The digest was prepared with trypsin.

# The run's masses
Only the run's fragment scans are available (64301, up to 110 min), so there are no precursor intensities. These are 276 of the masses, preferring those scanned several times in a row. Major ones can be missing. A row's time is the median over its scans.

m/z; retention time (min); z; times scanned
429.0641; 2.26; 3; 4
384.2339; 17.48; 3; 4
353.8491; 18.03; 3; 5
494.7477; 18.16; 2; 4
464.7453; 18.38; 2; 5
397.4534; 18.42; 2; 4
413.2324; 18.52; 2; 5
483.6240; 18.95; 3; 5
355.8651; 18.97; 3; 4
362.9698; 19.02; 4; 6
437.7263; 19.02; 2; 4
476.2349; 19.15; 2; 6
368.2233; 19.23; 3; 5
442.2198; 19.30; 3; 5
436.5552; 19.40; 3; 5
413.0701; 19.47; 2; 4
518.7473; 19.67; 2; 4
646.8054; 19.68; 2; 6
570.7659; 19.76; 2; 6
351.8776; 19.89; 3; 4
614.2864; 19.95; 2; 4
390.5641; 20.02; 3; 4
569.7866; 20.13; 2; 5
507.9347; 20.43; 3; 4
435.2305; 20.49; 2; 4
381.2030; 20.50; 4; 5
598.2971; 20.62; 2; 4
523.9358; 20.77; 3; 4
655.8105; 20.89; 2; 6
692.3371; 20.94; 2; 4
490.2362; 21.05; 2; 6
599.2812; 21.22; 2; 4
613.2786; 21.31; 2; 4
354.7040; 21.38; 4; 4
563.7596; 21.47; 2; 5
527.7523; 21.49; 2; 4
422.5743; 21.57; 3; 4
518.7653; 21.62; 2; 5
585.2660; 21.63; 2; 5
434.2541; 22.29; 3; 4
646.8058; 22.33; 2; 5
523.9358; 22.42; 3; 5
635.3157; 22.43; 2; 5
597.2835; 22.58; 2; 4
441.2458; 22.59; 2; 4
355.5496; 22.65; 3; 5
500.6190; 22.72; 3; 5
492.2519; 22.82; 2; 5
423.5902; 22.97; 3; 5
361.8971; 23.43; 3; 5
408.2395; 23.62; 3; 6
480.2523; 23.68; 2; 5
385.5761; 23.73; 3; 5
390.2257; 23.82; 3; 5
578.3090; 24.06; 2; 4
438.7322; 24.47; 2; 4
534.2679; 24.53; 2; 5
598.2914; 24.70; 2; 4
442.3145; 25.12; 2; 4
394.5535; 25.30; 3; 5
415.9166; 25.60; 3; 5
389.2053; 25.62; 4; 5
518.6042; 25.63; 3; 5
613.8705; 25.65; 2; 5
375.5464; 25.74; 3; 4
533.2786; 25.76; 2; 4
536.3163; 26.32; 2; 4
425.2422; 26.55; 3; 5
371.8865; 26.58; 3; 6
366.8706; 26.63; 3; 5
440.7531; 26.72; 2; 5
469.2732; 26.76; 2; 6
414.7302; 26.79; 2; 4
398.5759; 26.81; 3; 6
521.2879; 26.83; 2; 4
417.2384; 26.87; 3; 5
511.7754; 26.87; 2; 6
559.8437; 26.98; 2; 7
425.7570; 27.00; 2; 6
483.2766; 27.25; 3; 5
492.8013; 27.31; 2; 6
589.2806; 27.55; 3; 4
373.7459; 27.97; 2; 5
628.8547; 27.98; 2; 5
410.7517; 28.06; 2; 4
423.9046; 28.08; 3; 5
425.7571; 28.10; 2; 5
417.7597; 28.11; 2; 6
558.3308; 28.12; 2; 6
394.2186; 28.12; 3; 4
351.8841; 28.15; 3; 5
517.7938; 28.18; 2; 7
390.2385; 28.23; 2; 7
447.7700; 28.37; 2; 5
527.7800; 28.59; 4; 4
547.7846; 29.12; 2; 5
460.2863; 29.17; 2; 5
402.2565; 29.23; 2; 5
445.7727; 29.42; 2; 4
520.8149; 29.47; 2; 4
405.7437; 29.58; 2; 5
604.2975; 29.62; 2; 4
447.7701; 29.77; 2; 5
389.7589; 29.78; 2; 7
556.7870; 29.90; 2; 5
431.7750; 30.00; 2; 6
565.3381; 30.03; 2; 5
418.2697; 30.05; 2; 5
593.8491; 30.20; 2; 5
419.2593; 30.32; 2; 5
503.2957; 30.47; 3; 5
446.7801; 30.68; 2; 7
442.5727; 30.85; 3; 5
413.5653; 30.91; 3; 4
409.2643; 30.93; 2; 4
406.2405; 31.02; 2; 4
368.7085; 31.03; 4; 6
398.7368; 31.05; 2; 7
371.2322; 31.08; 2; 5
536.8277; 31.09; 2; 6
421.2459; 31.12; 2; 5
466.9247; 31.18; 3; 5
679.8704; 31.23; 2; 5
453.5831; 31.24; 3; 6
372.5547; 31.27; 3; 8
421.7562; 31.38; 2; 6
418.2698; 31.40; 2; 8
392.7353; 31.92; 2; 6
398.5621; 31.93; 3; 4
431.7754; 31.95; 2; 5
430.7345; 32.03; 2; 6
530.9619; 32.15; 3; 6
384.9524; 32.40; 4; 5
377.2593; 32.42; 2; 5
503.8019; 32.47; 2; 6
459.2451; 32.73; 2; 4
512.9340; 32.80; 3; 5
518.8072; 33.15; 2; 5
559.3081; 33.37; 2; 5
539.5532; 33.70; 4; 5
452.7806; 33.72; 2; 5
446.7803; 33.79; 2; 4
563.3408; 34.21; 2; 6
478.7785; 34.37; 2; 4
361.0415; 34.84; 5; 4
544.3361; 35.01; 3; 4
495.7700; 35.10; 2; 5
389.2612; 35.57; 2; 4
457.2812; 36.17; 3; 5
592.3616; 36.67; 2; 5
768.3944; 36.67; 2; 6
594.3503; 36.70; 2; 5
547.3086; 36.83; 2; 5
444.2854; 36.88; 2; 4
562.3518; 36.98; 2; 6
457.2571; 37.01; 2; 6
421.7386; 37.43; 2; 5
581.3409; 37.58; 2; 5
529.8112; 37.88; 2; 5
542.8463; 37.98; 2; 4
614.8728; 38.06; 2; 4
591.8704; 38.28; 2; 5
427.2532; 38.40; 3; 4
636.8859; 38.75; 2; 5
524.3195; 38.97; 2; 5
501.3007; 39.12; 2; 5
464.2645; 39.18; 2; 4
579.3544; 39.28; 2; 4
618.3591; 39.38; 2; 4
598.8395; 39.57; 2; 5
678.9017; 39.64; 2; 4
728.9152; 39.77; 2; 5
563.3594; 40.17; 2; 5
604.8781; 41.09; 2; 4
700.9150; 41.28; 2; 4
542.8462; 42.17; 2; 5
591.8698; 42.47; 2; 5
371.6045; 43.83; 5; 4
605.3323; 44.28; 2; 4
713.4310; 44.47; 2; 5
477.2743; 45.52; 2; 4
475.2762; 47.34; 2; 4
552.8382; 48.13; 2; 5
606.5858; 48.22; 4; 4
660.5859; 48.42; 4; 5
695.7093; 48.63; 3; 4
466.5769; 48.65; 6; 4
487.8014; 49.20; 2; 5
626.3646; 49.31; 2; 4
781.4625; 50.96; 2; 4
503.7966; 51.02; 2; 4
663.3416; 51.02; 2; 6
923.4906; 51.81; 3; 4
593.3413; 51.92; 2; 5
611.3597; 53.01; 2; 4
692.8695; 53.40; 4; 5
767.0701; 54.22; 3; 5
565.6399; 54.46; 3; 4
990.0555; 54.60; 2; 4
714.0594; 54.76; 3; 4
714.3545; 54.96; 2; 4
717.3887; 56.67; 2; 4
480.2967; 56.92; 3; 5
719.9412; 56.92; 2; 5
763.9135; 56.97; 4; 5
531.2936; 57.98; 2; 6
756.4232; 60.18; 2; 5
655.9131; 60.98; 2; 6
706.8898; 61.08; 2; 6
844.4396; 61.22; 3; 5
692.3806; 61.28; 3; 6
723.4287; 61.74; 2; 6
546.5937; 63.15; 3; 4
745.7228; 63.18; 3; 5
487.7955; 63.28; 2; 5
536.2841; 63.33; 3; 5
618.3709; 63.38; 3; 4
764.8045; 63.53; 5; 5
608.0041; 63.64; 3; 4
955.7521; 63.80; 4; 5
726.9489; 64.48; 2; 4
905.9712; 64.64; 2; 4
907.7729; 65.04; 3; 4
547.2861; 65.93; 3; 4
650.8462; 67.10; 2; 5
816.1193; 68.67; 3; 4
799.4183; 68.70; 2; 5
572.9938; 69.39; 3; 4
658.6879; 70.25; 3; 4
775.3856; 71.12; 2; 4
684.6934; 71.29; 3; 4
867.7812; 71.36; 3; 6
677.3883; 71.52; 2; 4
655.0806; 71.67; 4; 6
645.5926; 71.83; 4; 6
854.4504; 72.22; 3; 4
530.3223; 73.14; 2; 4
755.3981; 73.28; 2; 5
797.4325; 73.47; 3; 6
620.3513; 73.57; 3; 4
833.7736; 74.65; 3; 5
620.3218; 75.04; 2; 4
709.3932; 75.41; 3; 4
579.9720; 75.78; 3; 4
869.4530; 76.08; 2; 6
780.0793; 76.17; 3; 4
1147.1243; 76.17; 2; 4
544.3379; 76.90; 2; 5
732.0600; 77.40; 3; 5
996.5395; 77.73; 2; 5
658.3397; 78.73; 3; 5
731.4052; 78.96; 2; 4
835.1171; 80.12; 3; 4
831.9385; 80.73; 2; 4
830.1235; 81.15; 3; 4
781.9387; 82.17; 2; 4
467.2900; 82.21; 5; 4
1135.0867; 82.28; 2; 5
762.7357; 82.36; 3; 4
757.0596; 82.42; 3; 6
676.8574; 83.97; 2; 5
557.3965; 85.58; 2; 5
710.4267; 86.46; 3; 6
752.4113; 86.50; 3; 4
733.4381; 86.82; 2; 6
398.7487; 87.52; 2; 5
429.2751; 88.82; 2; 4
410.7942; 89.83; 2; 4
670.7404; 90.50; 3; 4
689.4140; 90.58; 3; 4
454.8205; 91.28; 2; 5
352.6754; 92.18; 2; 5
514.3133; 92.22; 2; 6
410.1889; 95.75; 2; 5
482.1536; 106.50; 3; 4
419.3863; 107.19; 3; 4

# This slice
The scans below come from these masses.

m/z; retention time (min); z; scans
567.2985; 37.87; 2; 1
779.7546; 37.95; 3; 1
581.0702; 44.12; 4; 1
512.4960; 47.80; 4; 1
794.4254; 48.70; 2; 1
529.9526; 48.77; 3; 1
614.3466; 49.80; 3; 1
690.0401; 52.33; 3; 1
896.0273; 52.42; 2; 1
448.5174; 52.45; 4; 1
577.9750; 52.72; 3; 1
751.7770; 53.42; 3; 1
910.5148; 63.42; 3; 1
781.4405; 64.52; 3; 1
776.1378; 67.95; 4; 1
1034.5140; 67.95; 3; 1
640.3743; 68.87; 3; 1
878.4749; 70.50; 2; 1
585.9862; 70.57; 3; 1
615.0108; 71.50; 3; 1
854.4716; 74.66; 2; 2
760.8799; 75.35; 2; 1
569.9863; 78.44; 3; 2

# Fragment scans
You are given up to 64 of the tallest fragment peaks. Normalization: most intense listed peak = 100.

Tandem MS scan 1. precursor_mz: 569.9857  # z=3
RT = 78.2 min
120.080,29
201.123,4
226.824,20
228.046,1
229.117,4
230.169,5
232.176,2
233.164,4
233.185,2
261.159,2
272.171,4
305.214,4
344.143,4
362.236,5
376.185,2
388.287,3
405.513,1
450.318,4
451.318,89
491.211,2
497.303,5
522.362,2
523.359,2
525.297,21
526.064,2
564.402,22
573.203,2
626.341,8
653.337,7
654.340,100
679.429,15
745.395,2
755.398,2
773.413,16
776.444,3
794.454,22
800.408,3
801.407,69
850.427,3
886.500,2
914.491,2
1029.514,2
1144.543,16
Matched peaks: Imm-F 120.080 | int IN[Deamidated]-CO 201.123 | int IN[Deamidated] 229.117 | int FI-CO 233.164 | int FI 261.159 | whole tag 305.214 | int IN[Deamidated]D 344.143 | b1 362.236 | int FIN[Deamidated] 376.185 | y1 451.318 | int FIN[Deamidated]D 491.211 | a2 497.303 | b2 525.297 | y2 564.402 | a3 626.341 | b3 654.340 | y3 679.429 | a4 773.413 | y4-H2O 776.444 | y4 794.454 | b4 801.407 | a5 886.500 | b5 914.491 | b6 1029.514 | b7 1144.543
Plausible peptides: {"[TMTpro]-GYEFIN[Deamidated]DIK[TMTpro]": "high"}

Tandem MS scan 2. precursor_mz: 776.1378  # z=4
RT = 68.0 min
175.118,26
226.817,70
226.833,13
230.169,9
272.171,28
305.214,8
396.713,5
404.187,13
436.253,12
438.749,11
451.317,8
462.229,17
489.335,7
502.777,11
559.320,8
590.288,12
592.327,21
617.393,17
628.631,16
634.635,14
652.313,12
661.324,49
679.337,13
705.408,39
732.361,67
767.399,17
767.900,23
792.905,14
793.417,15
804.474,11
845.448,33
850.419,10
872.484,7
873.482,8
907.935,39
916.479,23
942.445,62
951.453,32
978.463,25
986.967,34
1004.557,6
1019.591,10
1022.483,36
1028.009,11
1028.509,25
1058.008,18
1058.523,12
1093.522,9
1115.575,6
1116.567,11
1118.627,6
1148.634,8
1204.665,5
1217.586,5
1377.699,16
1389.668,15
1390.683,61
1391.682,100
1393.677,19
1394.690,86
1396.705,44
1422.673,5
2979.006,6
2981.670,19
Matched peaks: y1 175.118 | whole tag 305.214 | y4 462.229 | b2 489.335 | y5 590.288 | b3 617.393 | y6 661.324 | y7 732.361 | b11^2 792.905 | y8 845.448 | b12^2 850.419 | b13^2 907.935 | y9 916.479 | b14-H2O^2 942.445 | b14^2 951.453 | b15-NH3^2 978.463 | b15^2 986.967 | b6 1004.557 | b16^2 1022.483 | b17^2 1058.008 | b18^2 1093.522 | b8 1204.665 | b25-H2O^2 1390.683
Plausible peptides: {"[TMTpro]-LAQMQQLSHQDDDSAAAAALAAQTGER": "high"}

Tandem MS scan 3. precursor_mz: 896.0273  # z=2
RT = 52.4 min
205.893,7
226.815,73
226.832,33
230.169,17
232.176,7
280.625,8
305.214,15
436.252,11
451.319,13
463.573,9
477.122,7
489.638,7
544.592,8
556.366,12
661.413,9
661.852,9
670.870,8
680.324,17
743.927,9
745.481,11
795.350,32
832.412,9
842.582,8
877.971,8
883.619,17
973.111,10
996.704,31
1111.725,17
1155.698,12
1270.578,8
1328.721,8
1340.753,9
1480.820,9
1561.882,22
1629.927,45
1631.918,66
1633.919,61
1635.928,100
Matched peaks: whole tag 305.214 | b1 436.252 | y1 451.319 | y4^2 556.366 | b6^2 670.870 | b3 680.324 | b4 795.350 | y2 883.619 | y3 996.704 | y4 1111.725
Plausible peptides: {"[TMTpro]-MEDDIK[TMTpro]K[TMTpro]": "high"}

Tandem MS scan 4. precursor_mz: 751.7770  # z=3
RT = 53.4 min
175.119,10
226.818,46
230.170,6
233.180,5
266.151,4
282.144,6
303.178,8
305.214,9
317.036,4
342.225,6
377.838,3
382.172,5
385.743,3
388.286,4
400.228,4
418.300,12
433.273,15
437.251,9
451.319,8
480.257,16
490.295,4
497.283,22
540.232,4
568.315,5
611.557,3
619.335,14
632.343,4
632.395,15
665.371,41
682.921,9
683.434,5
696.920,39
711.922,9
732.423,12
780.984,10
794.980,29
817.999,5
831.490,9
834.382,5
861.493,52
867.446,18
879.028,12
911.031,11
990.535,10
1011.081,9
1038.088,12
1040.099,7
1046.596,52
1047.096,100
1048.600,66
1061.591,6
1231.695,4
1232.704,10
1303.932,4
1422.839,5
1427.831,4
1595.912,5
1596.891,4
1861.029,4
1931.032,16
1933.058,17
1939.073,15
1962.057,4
Matched peaks: y1 175.119 | int PAP 266.151 | y2 303.178 | whole tag 305.214 | y3 400.228 | b1 433.273 | y4-NH3 480.257 | b2 490.295 | y4 497.283 | y5 568.315 | b3 619.335 | b6^2 632.395 | y6 665.371 | b7^2 696.920 | y10^2 711.922 | b4 732.423 | b9^2 794.980 | y12^2 817.999 | b5 831.490 | y8 861.493 | b11^2 879.028 | y14^2 911.031 | y9 990.535 | b14^2 1040.099 | y10 1422.839
Plausible peptides: {"[TMTpro]-QGEIVK[TMTpro]EPVPAPPQR": "high"}

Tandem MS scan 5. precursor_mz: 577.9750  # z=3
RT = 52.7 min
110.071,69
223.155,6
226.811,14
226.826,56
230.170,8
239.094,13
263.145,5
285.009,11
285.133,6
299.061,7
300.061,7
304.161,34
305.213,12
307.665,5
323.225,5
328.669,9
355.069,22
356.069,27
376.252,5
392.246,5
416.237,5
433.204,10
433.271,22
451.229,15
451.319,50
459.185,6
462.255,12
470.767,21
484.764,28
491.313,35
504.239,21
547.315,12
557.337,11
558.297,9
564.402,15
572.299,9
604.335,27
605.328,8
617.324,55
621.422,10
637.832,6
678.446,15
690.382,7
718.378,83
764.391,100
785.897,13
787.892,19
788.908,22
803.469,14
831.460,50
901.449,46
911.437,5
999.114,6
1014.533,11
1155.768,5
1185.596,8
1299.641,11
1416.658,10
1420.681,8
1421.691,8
Matched peaks: Imm-H 110.071 | int HF 285.133 | y2 304.161 | whole tag 305.213 | y3 433.204 | b1 433.271 | y7^2 451.229 | b6^2 484.764 | y4 504.239 | b2 547.315 | b7^2 558.297 | p-NH3^3 572.299 | b3 604.335 | y5 617.324 | a4 690.382 | b4 718.378 | y6 764.391 | a5 803.469 | b5 831.460 | y7 901.449 | y8 1014.533 | y10 1185.596 | y11 1299.641
Plausible peptides: {"[TMTpro]-QNGNLHFLAEER": "high"}

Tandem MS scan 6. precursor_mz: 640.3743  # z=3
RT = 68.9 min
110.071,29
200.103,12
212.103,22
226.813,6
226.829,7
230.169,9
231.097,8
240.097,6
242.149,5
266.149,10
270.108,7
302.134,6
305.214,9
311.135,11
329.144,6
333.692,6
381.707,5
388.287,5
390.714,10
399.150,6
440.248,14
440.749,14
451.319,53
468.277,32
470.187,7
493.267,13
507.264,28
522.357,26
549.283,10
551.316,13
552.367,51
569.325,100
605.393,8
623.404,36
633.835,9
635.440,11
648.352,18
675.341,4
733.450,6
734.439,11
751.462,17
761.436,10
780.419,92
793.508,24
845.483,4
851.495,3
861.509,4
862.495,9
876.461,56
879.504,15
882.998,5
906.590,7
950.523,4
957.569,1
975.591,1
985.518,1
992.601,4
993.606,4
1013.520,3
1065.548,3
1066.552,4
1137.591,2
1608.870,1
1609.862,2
Matched peaks: Imm-H 110.071 | whole tag 305.214 | y1 451.319 | b6^2 507.264 | y2 522.357 | b2 549.283 | b9-H2O^2 633.835 | y3 635.440 | b3 648.352 | b4 761.436 | y5 793.508 | b5 876.461 | y6 906.590 | b6 1013.520
Plausible peptides: {"[TMTpro]-DEVIDHLGTIAK[TMTpro]": "high"}
Further peaks fit a co-eluting peptide: [TMTpro]-YTPNVADATEAQIQQATK[TMTpro] (4+, m/z 640.10): y2 552.367 | b2 569.325 | y3 623.404 | y4 751.462 | b4 780.419 | b6 950.523 | y6 992.601 | b7 1065.548

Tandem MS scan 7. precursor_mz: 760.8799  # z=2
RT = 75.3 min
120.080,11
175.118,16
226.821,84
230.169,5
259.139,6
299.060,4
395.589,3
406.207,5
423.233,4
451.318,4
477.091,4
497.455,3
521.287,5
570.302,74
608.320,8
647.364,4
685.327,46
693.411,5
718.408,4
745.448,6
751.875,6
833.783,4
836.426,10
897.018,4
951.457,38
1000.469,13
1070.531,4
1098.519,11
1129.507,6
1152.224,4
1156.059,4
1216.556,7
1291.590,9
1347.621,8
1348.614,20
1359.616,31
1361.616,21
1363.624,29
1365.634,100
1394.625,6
Matched peaks: Imm-F 120.080 | y1 175.118 | y2-NH3 259.139 | y3-NH3 406.207 | y3 423.233 | b2 521.287 | y4 570.302 | b3 608.320 | y5 685.327 | p-H2O^2 751.875 | b5 836.426 | b6 951.457 | y8 1000.469 | a7 1070.531 | b7 1098.519 | y9 1129.507
Plausible peptides: {"[TMTpro]-SESLDDFFTR": "high"}

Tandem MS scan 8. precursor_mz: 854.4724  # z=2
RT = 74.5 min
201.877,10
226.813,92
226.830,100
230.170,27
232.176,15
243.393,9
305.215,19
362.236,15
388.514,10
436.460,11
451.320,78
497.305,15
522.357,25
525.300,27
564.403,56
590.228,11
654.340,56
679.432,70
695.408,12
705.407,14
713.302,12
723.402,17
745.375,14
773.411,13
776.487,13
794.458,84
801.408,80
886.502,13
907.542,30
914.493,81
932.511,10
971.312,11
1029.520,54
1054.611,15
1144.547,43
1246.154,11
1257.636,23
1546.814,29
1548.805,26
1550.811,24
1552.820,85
The same neutral mass as scan 1, in a different charge state, but 4 min earlier. Recurring here: that scan's b4, b5, b6, b7, y1, y2, y3 and y4.
Matched peaks: whole tag 305.215 | b1 362.236 | y1 451.320 | a2 497.305 | b2 525.300 | y2 564.403 | b3 654.340 | y3 679.432 | a4 773.411 | y4 794.458 | b4 801.408 | a5 886.502 | y5 907.542 | b5 914.493 | b6 1029.520 | y6 1054.611 | b7 1144.547 | b8 1257.636
Plausible peptides: {"[TMTpro]-GYEFIN[Deamidated]DIK[TMTpro]": "high"}

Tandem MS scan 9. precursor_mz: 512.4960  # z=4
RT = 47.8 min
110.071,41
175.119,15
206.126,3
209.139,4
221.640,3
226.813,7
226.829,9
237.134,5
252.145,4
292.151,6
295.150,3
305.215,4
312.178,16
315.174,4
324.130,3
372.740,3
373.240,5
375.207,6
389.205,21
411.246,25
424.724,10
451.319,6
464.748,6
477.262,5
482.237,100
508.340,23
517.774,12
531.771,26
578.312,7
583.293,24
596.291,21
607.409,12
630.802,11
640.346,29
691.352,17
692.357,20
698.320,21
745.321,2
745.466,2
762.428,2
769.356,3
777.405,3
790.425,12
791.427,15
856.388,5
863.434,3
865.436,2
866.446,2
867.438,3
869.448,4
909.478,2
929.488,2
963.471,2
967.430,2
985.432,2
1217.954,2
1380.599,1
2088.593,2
Matched peaks: Imm-H 110.071 | y1 175.119 | y3^2 206.126 | int VH-CO 209.139 | int VH 237.134 | y5^2 292.151 | y2-NH3 295.150 | whole tag 305.215 | y2 312.178 | int HAD 324.130 | b4^2 389.205 | y3 411.246 | b5^2 424.724 | b6^2 482.237 | b7^2 531.771 | y5 583.293 | b8^2 596.291 | b9-H2O^2 630.802 | b3 640.346 | y6 698.320 | y7 769.356 | b4 777.405 | y8 856.388 | b6 963.471 | y9-H2O 967.430 | y9 985.432
Plausible peptides: {"[TMTpro]-FGMHADVESADGDVHR": "high"}

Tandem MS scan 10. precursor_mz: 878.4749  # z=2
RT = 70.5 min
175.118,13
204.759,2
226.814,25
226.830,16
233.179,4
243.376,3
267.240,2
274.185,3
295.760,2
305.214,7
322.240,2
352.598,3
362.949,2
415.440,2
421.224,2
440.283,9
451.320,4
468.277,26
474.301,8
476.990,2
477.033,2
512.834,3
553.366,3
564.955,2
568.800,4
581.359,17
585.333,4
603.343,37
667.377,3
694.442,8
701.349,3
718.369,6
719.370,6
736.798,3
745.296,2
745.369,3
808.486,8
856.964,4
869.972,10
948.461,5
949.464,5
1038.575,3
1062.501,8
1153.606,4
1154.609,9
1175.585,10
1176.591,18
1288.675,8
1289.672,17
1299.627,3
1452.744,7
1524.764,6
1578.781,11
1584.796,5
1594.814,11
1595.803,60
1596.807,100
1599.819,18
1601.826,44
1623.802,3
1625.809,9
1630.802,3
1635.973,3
Matched peaks: y1 175.118 | y2 274.185 | whole tag 305.214 | a1 440.283 | b1 468.277 | y4 474.301 | a2 553.366 | b2 581.359 | y5-H2O 585.333 | y5 603.343 | b3 694.442 | y6-NH3 701.349 | y6 718.369 | b4 808.486 | y8 948.461 | y8 iso1 949.464 | b6 1038.575 | y9 1062.501 | b7 1153.606 | y10 1175.585 | y11 1288.675
Plausible peptides: {"[TMTpro]-YILNTEDESLVR": "high"}

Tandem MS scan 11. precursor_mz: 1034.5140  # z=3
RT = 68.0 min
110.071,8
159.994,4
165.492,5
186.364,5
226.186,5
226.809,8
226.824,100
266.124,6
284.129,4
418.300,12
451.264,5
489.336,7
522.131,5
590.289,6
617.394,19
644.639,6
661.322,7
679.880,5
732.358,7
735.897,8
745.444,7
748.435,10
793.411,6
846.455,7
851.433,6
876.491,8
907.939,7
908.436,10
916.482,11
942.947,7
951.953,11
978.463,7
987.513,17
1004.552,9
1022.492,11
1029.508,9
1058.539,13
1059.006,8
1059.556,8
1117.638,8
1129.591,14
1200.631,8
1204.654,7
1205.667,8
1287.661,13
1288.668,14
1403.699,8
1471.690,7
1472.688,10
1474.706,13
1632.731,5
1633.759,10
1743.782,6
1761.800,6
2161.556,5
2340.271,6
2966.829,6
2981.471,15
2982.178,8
The same neutral mass as scan 2, in a different charge state and at about the same time. Shared peaks include that scan's b6, b8, b13^2, b16^2, y5, y6, y7 and y9.
Matched peaks: Imm-H 110.071 | b1 418.300 | b2 489.336 | y5 590.289 | b3 617.394 | y6 661.322 | y7 732.358 | b4 748.435 | b5 876.491 | b13^2 907.939 | b13^2 iso1 908.436 | y9 916.482 | b14-NH3^2 942.947 | b15-NH3^2 978.463 | y10 987.513 | b6 1004.552 | b16^2 1022.492 | y11 1058.539 | b7 1117.638 | y12 1129.591 | y13 1200.631 | b8 1204.654 | b8 iso1 1205.667 | y14 1287.661 | y14 iso1 1288.668 | y17 1632.731 | y18-NH3 1743.782
Plausible peptides: {"[TMTpro]-LAQMQQLSHQDDDSAAAAALAAQTGER": "high"}

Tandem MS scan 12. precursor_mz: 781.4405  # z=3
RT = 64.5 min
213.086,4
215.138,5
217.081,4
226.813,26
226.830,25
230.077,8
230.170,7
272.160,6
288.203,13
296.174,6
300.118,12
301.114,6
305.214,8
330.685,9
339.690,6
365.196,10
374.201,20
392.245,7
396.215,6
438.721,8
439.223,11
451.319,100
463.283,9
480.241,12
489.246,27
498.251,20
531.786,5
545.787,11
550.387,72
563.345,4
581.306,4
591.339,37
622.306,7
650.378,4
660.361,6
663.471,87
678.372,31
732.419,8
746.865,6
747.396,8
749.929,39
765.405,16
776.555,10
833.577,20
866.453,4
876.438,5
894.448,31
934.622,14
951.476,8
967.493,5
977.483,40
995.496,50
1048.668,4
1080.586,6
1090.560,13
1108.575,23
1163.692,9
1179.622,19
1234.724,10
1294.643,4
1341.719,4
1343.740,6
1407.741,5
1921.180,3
Matched peaks: int TI 215.138 | int SE 217.081 | int N[Deamidated]N 230.077 | int TGI 272.160 | int AN[Deamidated]N 301.114 | whole tag 305.214 | b1 392.245 | y1 451.319 | b2 463.283 | y2 550.387 | a3 563.345 | b3 591.339 | a4 650.378 | b4-H2O 660.361 | y3 663.471 | b4 678.372 | b5-H2O 747.396 | b5 765.405 | y4 776.555 | y5 833.577 | a6 866.453 | b6-H2O 876.438 | b6 894.448 | y6 934.622 | a7 967.493 | b7-H2O 977.483 | b7 995.496 | y7 1048.668 | a8 1080.586 | b8-H2O 1090.560 | b8 1108.575 | y8 1163.692 | b9 1179.622 | y9 1234.724 | b10 1294.643
Plausible peptides: {"[TMTpro]-SAQSSETIAN[Deamidated]NTGILVK[TMTpro]": "high"}

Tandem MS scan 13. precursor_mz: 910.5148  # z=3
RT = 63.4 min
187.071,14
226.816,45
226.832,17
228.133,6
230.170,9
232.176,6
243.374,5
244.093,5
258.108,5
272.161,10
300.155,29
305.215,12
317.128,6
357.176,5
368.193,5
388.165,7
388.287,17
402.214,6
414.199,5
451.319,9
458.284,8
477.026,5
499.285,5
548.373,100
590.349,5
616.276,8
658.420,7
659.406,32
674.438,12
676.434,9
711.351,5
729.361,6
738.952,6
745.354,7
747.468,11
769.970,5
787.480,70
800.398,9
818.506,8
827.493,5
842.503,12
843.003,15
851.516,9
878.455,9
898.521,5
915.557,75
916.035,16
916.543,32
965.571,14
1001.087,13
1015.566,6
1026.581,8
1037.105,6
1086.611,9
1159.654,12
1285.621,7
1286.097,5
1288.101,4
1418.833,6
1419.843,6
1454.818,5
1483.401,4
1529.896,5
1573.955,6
Matched peaks: b2 187.071 | int LGG 228.133 | int EQ 258.108 | a3 272.161 | b3 300.155 | whole tag 305.215 | int GGMA 317.128 | int VEQ 357.176 | int PAAQ 368.193 | y1 451.319 | y6^2 458.284 | y2 548.373 | y3-H2O 658.420 | y3-NH3 659.406 | y7^2 674.438 | y3 676.434 | b8-H2O 711.351 | b8 729.361 | y8^2 738.952 | y4 747.468 | y9^2 787.480 | b9 800.398 | y5 818.506 | int PEK[TMTpro]PA 827.493 | y10-H2O^2 842.503 | y10-NH3^2 843.003 | y10^2 851.516 | y6-NH3 898.521 | y6 915.557 | y11^2 916.035 | y11^2 iso1 916.543 | y12^2 965.571 | y13^2 1001.087 | y9 1573.955
Plausible peptides: {"GEILGGMAAVEQPEK[TMTpro]PAAQPK[TMTpro]": "fairly high"}

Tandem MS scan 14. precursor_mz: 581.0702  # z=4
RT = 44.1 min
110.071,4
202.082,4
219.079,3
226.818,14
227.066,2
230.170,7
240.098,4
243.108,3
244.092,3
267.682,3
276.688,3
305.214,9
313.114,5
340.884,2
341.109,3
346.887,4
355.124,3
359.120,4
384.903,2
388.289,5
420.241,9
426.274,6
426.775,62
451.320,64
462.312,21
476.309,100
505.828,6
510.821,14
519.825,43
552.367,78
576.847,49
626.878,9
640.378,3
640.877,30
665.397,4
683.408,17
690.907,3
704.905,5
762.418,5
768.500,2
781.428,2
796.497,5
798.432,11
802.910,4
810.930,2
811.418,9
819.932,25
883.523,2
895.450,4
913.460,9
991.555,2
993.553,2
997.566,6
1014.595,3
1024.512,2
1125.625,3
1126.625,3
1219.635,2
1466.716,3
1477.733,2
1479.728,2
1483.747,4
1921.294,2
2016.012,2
Matched peaks: int SN 202.082 | int NQ 243.108 | int QD 244.092 | y2-H2O^2 267.682 | y2^2 276.688 | whole tag 305.214 | int QDD 359.120 | b1 420.241 | b2^2 426.775 | y1 451.320 | b3^2 476.309 | b4-H2O^2 510.821 | b4^2 519.825 | y2 552.367 | b5^2 576.847 | b6^2 640.877 | y3-H2O 665.397 | y3 683.408 | b7^2 704.905 | b8^2 762.418 | y4 798.432 | b9-H2O^2 810.930 | b9-NH3^2 811.418 | b9^2 819.932 | y5-H2O 895.450 | y5 913.460
Plausible peptides: {"[TMTpro]-DK[TMTpro]VSNQQDDMTK[TMTpro]": "high"}

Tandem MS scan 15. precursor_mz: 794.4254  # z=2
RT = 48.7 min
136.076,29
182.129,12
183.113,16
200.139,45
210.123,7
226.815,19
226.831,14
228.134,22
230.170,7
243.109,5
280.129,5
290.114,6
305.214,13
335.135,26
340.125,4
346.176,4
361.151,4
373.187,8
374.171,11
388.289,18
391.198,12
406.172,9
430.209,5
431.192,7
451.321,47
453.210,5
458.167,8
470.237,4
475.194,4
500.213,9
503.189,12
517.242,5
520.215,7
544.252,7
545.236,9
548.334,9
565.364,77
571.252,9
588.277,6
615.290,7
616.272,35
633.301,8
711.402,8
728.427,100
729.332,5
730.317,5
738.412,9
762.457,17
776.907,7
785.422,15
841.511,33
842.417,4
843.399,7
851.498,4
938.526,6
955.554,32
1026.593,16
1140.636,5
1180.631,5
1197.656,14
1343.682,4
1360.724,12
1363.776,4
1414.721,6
Matched peaks: Imm-Y 136.076 | a2 200.139 | b2-H2O 210.123 | b2 228.134 | int GNA 243.109 | whole tag 305.214 | int YGN 335.135 | b3-H2O 373.187 | b3-NH3 374.171 | b3 391.198 | int YGNA 406.172 | b4-H2O 430.209 | b4-NH3 431.192 | y1 451.321 | b5-H2O 544.252 | b5-NH3 545.236 | y2-NH3 548.334 | y2 565.364 | b6-H2O 615.290 | b6-NH3 616.272 | b6 633.301 | y3-NH3 711.402 | y3 728.427 | b7-H2O 729.332 | b7-NH3 730.317 | p-H2O^2 785.422 | y4 841.511 | b8-H2O 842.417 | b8-NH3 843.399 | y5-NH3 938.526 | y5 955.554 | y6 1026.593 | y7 1140.636 | y8-NH3 1180.631 | y8 1197.656 | y9-NH3 1343.682 | y9 1360.724
Plausible peptides: {"QVYGNANLYNK[TMTpro]": "high"}

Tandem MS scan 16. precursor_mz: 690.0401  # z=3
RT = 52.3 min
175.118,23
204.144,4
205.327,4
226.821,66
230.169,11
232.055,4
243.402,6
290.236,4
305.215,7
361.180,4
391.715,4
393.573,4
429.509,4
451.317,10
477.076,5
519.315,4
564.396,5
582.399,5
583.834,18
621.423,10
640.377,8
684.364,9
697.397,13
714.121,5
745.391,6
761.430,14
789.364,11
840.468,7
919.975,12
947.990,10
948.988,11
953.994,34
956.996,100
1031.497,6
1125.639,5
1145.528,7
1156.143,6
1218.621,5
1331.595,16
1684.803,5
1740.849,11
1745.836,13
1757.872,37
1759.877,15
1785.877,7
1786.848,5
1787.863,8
Matched peaks: y1 175.118 | whole tag 305.215 | y3 361.180 | b4^2 519.315 | b5^2 583.834 | b6^2 640.377 | p-NH3^3 684.364 | b7^2 697.397 | b8^2 761.430 | y6 789.364 | y8 1031.497 | y9 1145.528 | y11 1331.595
Plausible peptides: {"[TMTpro]-K[TMTpro]GENEINQWADR": "high"}

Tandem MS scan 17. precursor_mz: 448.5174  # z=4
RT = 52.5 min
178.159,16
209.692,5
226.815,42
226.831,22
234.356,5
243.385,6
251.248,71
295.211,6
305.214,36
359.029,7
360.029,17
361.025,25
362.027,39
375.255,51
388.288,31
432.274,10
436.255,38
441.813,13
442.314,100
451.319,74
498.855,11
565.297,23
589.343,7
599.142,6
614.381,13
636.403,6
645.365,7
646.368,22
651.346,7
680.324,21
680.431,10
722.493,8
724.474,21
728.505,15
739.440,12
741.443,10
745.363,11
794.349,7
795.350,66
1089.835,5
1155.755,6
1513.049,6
Same neutral mass as scan 3, at another charge and at about the same time. Recurring here: that scan's b1, b3, b4 and y1.
Matched peaks: y2^3 295.211 | whole tag 305.214 | b1 436.255 | y2^2 442.314 | y1 451.319 | y3^2 498.855 | b2 565.297 | b3 680.324 | b4 795.350
Plausible peptides: {"[TMTpro]-MEDDIK[TMTpro]K[TMTpro]": "high"}

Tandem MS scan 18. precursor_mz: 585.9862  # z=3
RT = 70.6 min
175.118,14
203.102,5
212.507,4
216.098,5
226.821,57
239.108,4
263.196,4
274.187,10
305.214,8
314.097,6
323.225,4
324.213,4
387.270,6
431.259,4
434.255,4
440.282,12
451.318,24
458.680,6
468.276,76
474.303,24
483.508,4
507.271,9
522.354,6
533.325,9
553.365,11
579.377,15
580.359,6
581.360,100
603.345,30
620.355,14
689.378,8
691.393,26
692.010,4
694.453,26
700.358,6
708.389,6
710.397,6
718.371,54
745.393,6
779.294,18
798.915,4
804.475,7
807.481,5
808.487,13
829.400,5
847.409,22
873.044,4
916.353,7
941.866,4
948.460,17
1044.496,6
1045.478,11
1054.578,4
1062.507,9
Same neutral mass as scan 10, at another charge and at about the same time. The peaks in common include scan 10's b4, y1, y2, y4, y5, y6, y8 and y9.
Matched peaks: y1 175.118 | int NT 216.098 | y2 274.187 | whole tag 305.214 | y3 387.270 | a1 440.282 | b1 468.276 | y4 474.303 | a2 553.365 | b2 581.360 | y5 603.345 | y6-H2O 700.358 | y6 718.371 | b4 808.487 | y7-H2O 829.400 | y7 847.409 | y8 948.460 | y9-H2O 1044.496 | y9-NH3 1045.478 | y9 1062.507
Plausible peptides: {"[TMTpro]-YILNTEDESLVR": "high"}

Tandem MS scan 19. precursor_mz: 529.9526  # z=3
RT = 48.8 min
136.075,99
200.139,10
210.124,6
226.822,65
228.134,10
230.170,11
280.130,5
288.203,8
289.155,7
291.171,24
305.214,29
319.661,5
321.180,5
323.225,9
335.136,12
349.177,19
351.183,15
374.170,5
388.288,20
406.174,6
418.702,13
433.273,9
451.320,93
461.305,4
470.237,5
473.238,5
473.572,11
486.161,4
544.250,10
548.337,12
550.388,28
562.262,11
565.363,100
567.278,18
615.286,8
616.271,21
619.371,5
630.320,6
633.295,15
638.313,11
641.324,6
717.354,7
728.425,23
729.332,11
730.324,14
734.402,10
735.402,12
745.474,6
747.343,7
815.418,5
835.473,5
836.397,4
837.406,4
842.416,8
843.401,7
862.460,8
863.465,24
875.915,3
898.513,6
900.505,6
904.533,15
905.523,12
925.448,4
The same neutral mass as scan 15, in a different charge state and at about the same time. The peaks in common include scan 15's b2, b6, y1, y2 and y3.
Matched peaks: Imm-Y 136.075 | a2 200.139 | b2-H2O 210.124 | b2 228.134 | whole tag 305.214 | int YGN 335.136 | b3-NH3 374.170 | int YGNA 406.174 | y1 451.320 | b5-H2O 544.250 | y2-NH3 548.337 | b5 562.262 | y2 565.363 | b6-H2O 615.286 | b6-NH3 616.271 | b6 633.295 | y3 728.425 | b7-H2O 729.332 | b7 747.343 | b8-H2O 842.416 | b8-NH3 843.401
Plausible peptides: {"QVYGNANLYNK[TMTpro]": "high"}

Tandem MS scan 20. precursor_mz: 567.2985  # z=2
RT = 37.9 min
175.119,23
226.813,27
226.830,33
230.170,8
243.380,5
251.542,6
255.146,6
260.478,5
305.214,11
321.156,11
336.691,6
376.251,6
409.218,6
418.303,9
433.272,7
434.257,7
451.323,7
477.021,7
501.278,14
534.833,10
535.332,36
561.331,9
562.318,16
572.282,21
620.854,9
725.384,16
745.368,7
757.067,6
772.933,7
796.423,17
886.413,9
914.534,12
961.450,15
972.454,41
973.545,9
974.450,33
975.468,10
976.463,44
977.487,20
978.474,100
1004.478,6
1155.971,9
Matched peaks: y1 175.119 | whole tag 305.214 | y2-NH3 321.156 | b1 376.251 | y3 409.218 | b2 433.272 | b3 562.318 | y4 572.282 | b4 725.384 | b5 796.423
Plausible peptides: {"[TMTpro]-AGQ[Deamidated]YAYR": "high"}

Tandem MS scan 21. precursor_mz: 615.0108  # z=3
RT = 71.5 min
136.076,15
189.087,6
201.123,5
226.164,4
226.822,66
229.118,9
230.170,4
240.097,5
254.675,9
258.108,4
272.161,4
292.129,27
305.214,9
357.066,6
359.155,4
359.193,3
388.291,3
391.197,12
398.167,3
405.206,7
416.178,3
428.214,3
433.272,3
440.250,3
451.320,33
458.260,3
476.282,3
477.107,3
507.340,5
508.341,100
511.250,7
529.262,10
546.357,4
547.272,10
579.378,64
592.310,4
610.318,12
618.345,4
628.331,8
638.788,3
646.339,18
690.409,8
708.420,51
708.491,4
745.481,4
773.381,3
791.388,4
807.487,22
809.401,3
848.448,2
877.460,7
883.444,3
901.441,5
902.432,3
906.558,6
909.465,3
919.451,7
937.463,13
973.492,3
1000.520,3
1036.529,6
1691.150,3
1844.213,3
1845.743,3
Matched peaks: Imm-Y 136.076 | b2 189.087 | int VE-CO 201.123 | y1^2 226.164 | int VE 229.118 | y2^2 254.675 | b3-H2O 258.108 | int TGL 272.161 | int YQ 292.129 | whole tag 305.214 | b4-H2O 359.155 | int STGL 359.193 | int VYQ 391.197 | b5-H2O 416.178 | y1 451.320 | y2 508.341 | b6-H2O 529.262 | b6 547.272 | y3 579.378 | a7 618.345 | b7-H2O 628.331 | b7 646.339 | y4-H2O 690.409 | y4 708.420 | b8-H2O 791.388 | y5 807.487 | b8 809.401 | y6 906.558 | a9 909.465 | b9-H2O 919.451 | b9 937.463 | b10 1036.529
Plausible peptides: {"TSSTGLVYQVVEAGK[TMTpro]": "high"}

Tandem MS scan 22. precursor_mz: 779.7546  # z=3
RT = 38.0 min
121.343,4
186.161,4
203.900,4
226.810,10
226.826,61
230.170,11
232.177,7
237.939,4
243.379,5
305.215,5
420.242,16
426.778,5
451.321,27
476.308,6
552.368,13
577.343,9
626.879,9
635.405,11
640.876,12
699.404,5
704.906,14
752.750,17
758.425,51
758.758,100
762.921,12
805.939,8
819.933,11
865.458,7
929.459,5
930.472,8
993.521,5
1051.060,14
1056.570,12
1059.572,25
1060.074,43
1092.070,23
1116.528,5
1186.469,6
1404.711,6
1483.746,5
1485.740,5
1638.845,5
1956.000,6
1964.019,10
Relative to scan 14, the neutral mass is about 15.99 Da heavier. Recurring here: scan 14's b1, b2^2, b3^2, b6^2, b7^2, b9^2, y1 and y2. Shifted by that mass: scan 14's y3 to 699.404, y5 to 929.459.
Matched peaks: whole tag 305.215 | b1 420.242 | b2^2 426.778 | y1 451.321 | b3^2 476.308 | y2 552.368 | y3-CH4SO 635.405 | b6^2 640.876 | y3 699.404 | b7^2 704.906 | p-CH4SO^3 758.425 | p-CH4SO^3 iso1 758.758 | b9^2 819.933 | y5-CH4SO 865.458 | y5 929.459 | y6-CH4SO 993.521
Plausible peptides: {"[TMTpro]-DK[TMTpro]VSNQQDDM[Oxidation]TK[TMTpro]": "high"}

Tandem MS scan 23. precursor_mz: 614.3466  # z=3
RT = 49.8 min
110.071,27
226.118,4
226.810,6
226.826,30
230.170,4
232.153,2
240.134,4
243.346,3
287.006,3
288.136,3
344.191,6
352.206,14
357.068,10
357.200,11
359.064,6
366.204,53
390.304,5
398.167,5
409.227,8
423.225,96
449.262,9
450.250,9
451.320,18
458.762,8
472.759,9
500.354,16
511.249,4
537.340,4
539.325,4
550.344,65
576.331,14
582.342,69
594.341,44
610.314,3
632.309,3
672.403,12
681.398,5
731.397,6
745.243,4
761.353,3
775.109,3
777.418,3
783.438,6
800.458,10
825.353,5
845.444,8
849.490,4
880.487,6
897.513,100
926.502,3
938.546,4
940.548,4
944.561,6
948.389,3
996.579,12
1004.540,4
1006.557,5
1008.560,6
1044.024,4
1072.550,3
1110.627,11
Matched peaks: Imm-H 110.071 | int PQ 226.118 | b4-H2O^2 357.200 | b4^2 366.204 | int PQGD 398.167 | b5^2 423.225 | y8^2 449.262 | y12^3 450.250 | b6^2 472.759 | y4 500.354 | int PQGDL 511.249 | b3-H2O 576.331 | b3 594.341 | y6 672.403 | b4 731.397 | b12^2 777.418 | y7-NH3 783.438 | y7 800.458 | b5 845.444 | y8-NH3 880.487 | y8 897.513 | b6-H2O 926.502 | y9 996.579 | y10 1110.627
Plausible peptides: {"[TMTpro]-STTHNVPQGDLVLR": "high"}

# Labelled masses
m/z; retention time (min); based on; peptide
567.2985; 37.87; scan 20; [TMTpro]-AGQ[Deamidated]YAYR
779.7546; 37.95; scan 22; [TMTpro]-DK[TMTpro]VSNQQDDM[Oxidation]TK[TMTpro]
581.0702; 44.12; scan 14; [TMTpro]-DK[TMTpro]VSNQQDDMTK[TMTpro]
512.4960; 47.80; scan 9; [TMTpro]-FGMHADVESADGDVHR
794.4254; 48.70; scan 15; QVYGNANLYNK[TMTpro]
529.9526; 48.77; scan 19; QVYGNANLYNK[TMTpro]
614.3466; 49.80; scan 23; [TMTpro]-STTHNVPQGDLVLR
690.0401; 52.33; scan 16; [TMTpro]-K[TMTpro]GENEINQWADR
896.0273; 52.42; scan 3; [TMTpro]-MEDDIK[TMTpro]K[TMTpro]
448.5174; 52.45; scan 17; [TMTpro]-MEDDIK[TMTpro]K[TMTpro]
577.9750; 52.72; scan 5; [TMTpro]-QNGNLHFLAEER
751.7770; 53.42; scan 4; [TMTpro]-QGEIVK[TMTpro]EPVPAPPQR
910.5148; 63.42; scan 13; GEILGGMAAVEQPEK[TMTpro]PAAQPK[TMTpro]
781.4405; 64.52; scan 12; [TMTpro]-SAQSSETIAN[Deamidated]NTGILVK[TMTpro]
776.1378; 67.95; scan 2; [TMTpro]-LAQMQQLSHQDDDSAAAAALAAQTGER
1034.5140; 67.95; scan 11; [TMTpro]-LAQMQQLSHQDDDSAAAAALAAQTGER
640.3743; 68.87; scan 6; [TMTpro]-DEVIDHLGTIAK[TMTpro]
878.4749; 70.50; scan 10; [TMTpro]-YILNTEDESLVR
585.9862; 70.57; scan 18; [TMTpro]-YILNTEDESLVR
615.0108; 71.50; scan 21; TSSTGLVYQVVEAGK[TMTpro]
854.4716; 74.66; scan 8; [TMTpro]-GYEFIN[Deamidated]DIK[TMTpro]
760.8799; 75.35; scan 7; [TMTpro]-SESLDDFFTR
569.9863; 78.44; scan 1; [TMTpro]-GYEFIN[Deamidated]DIK[TMTpro]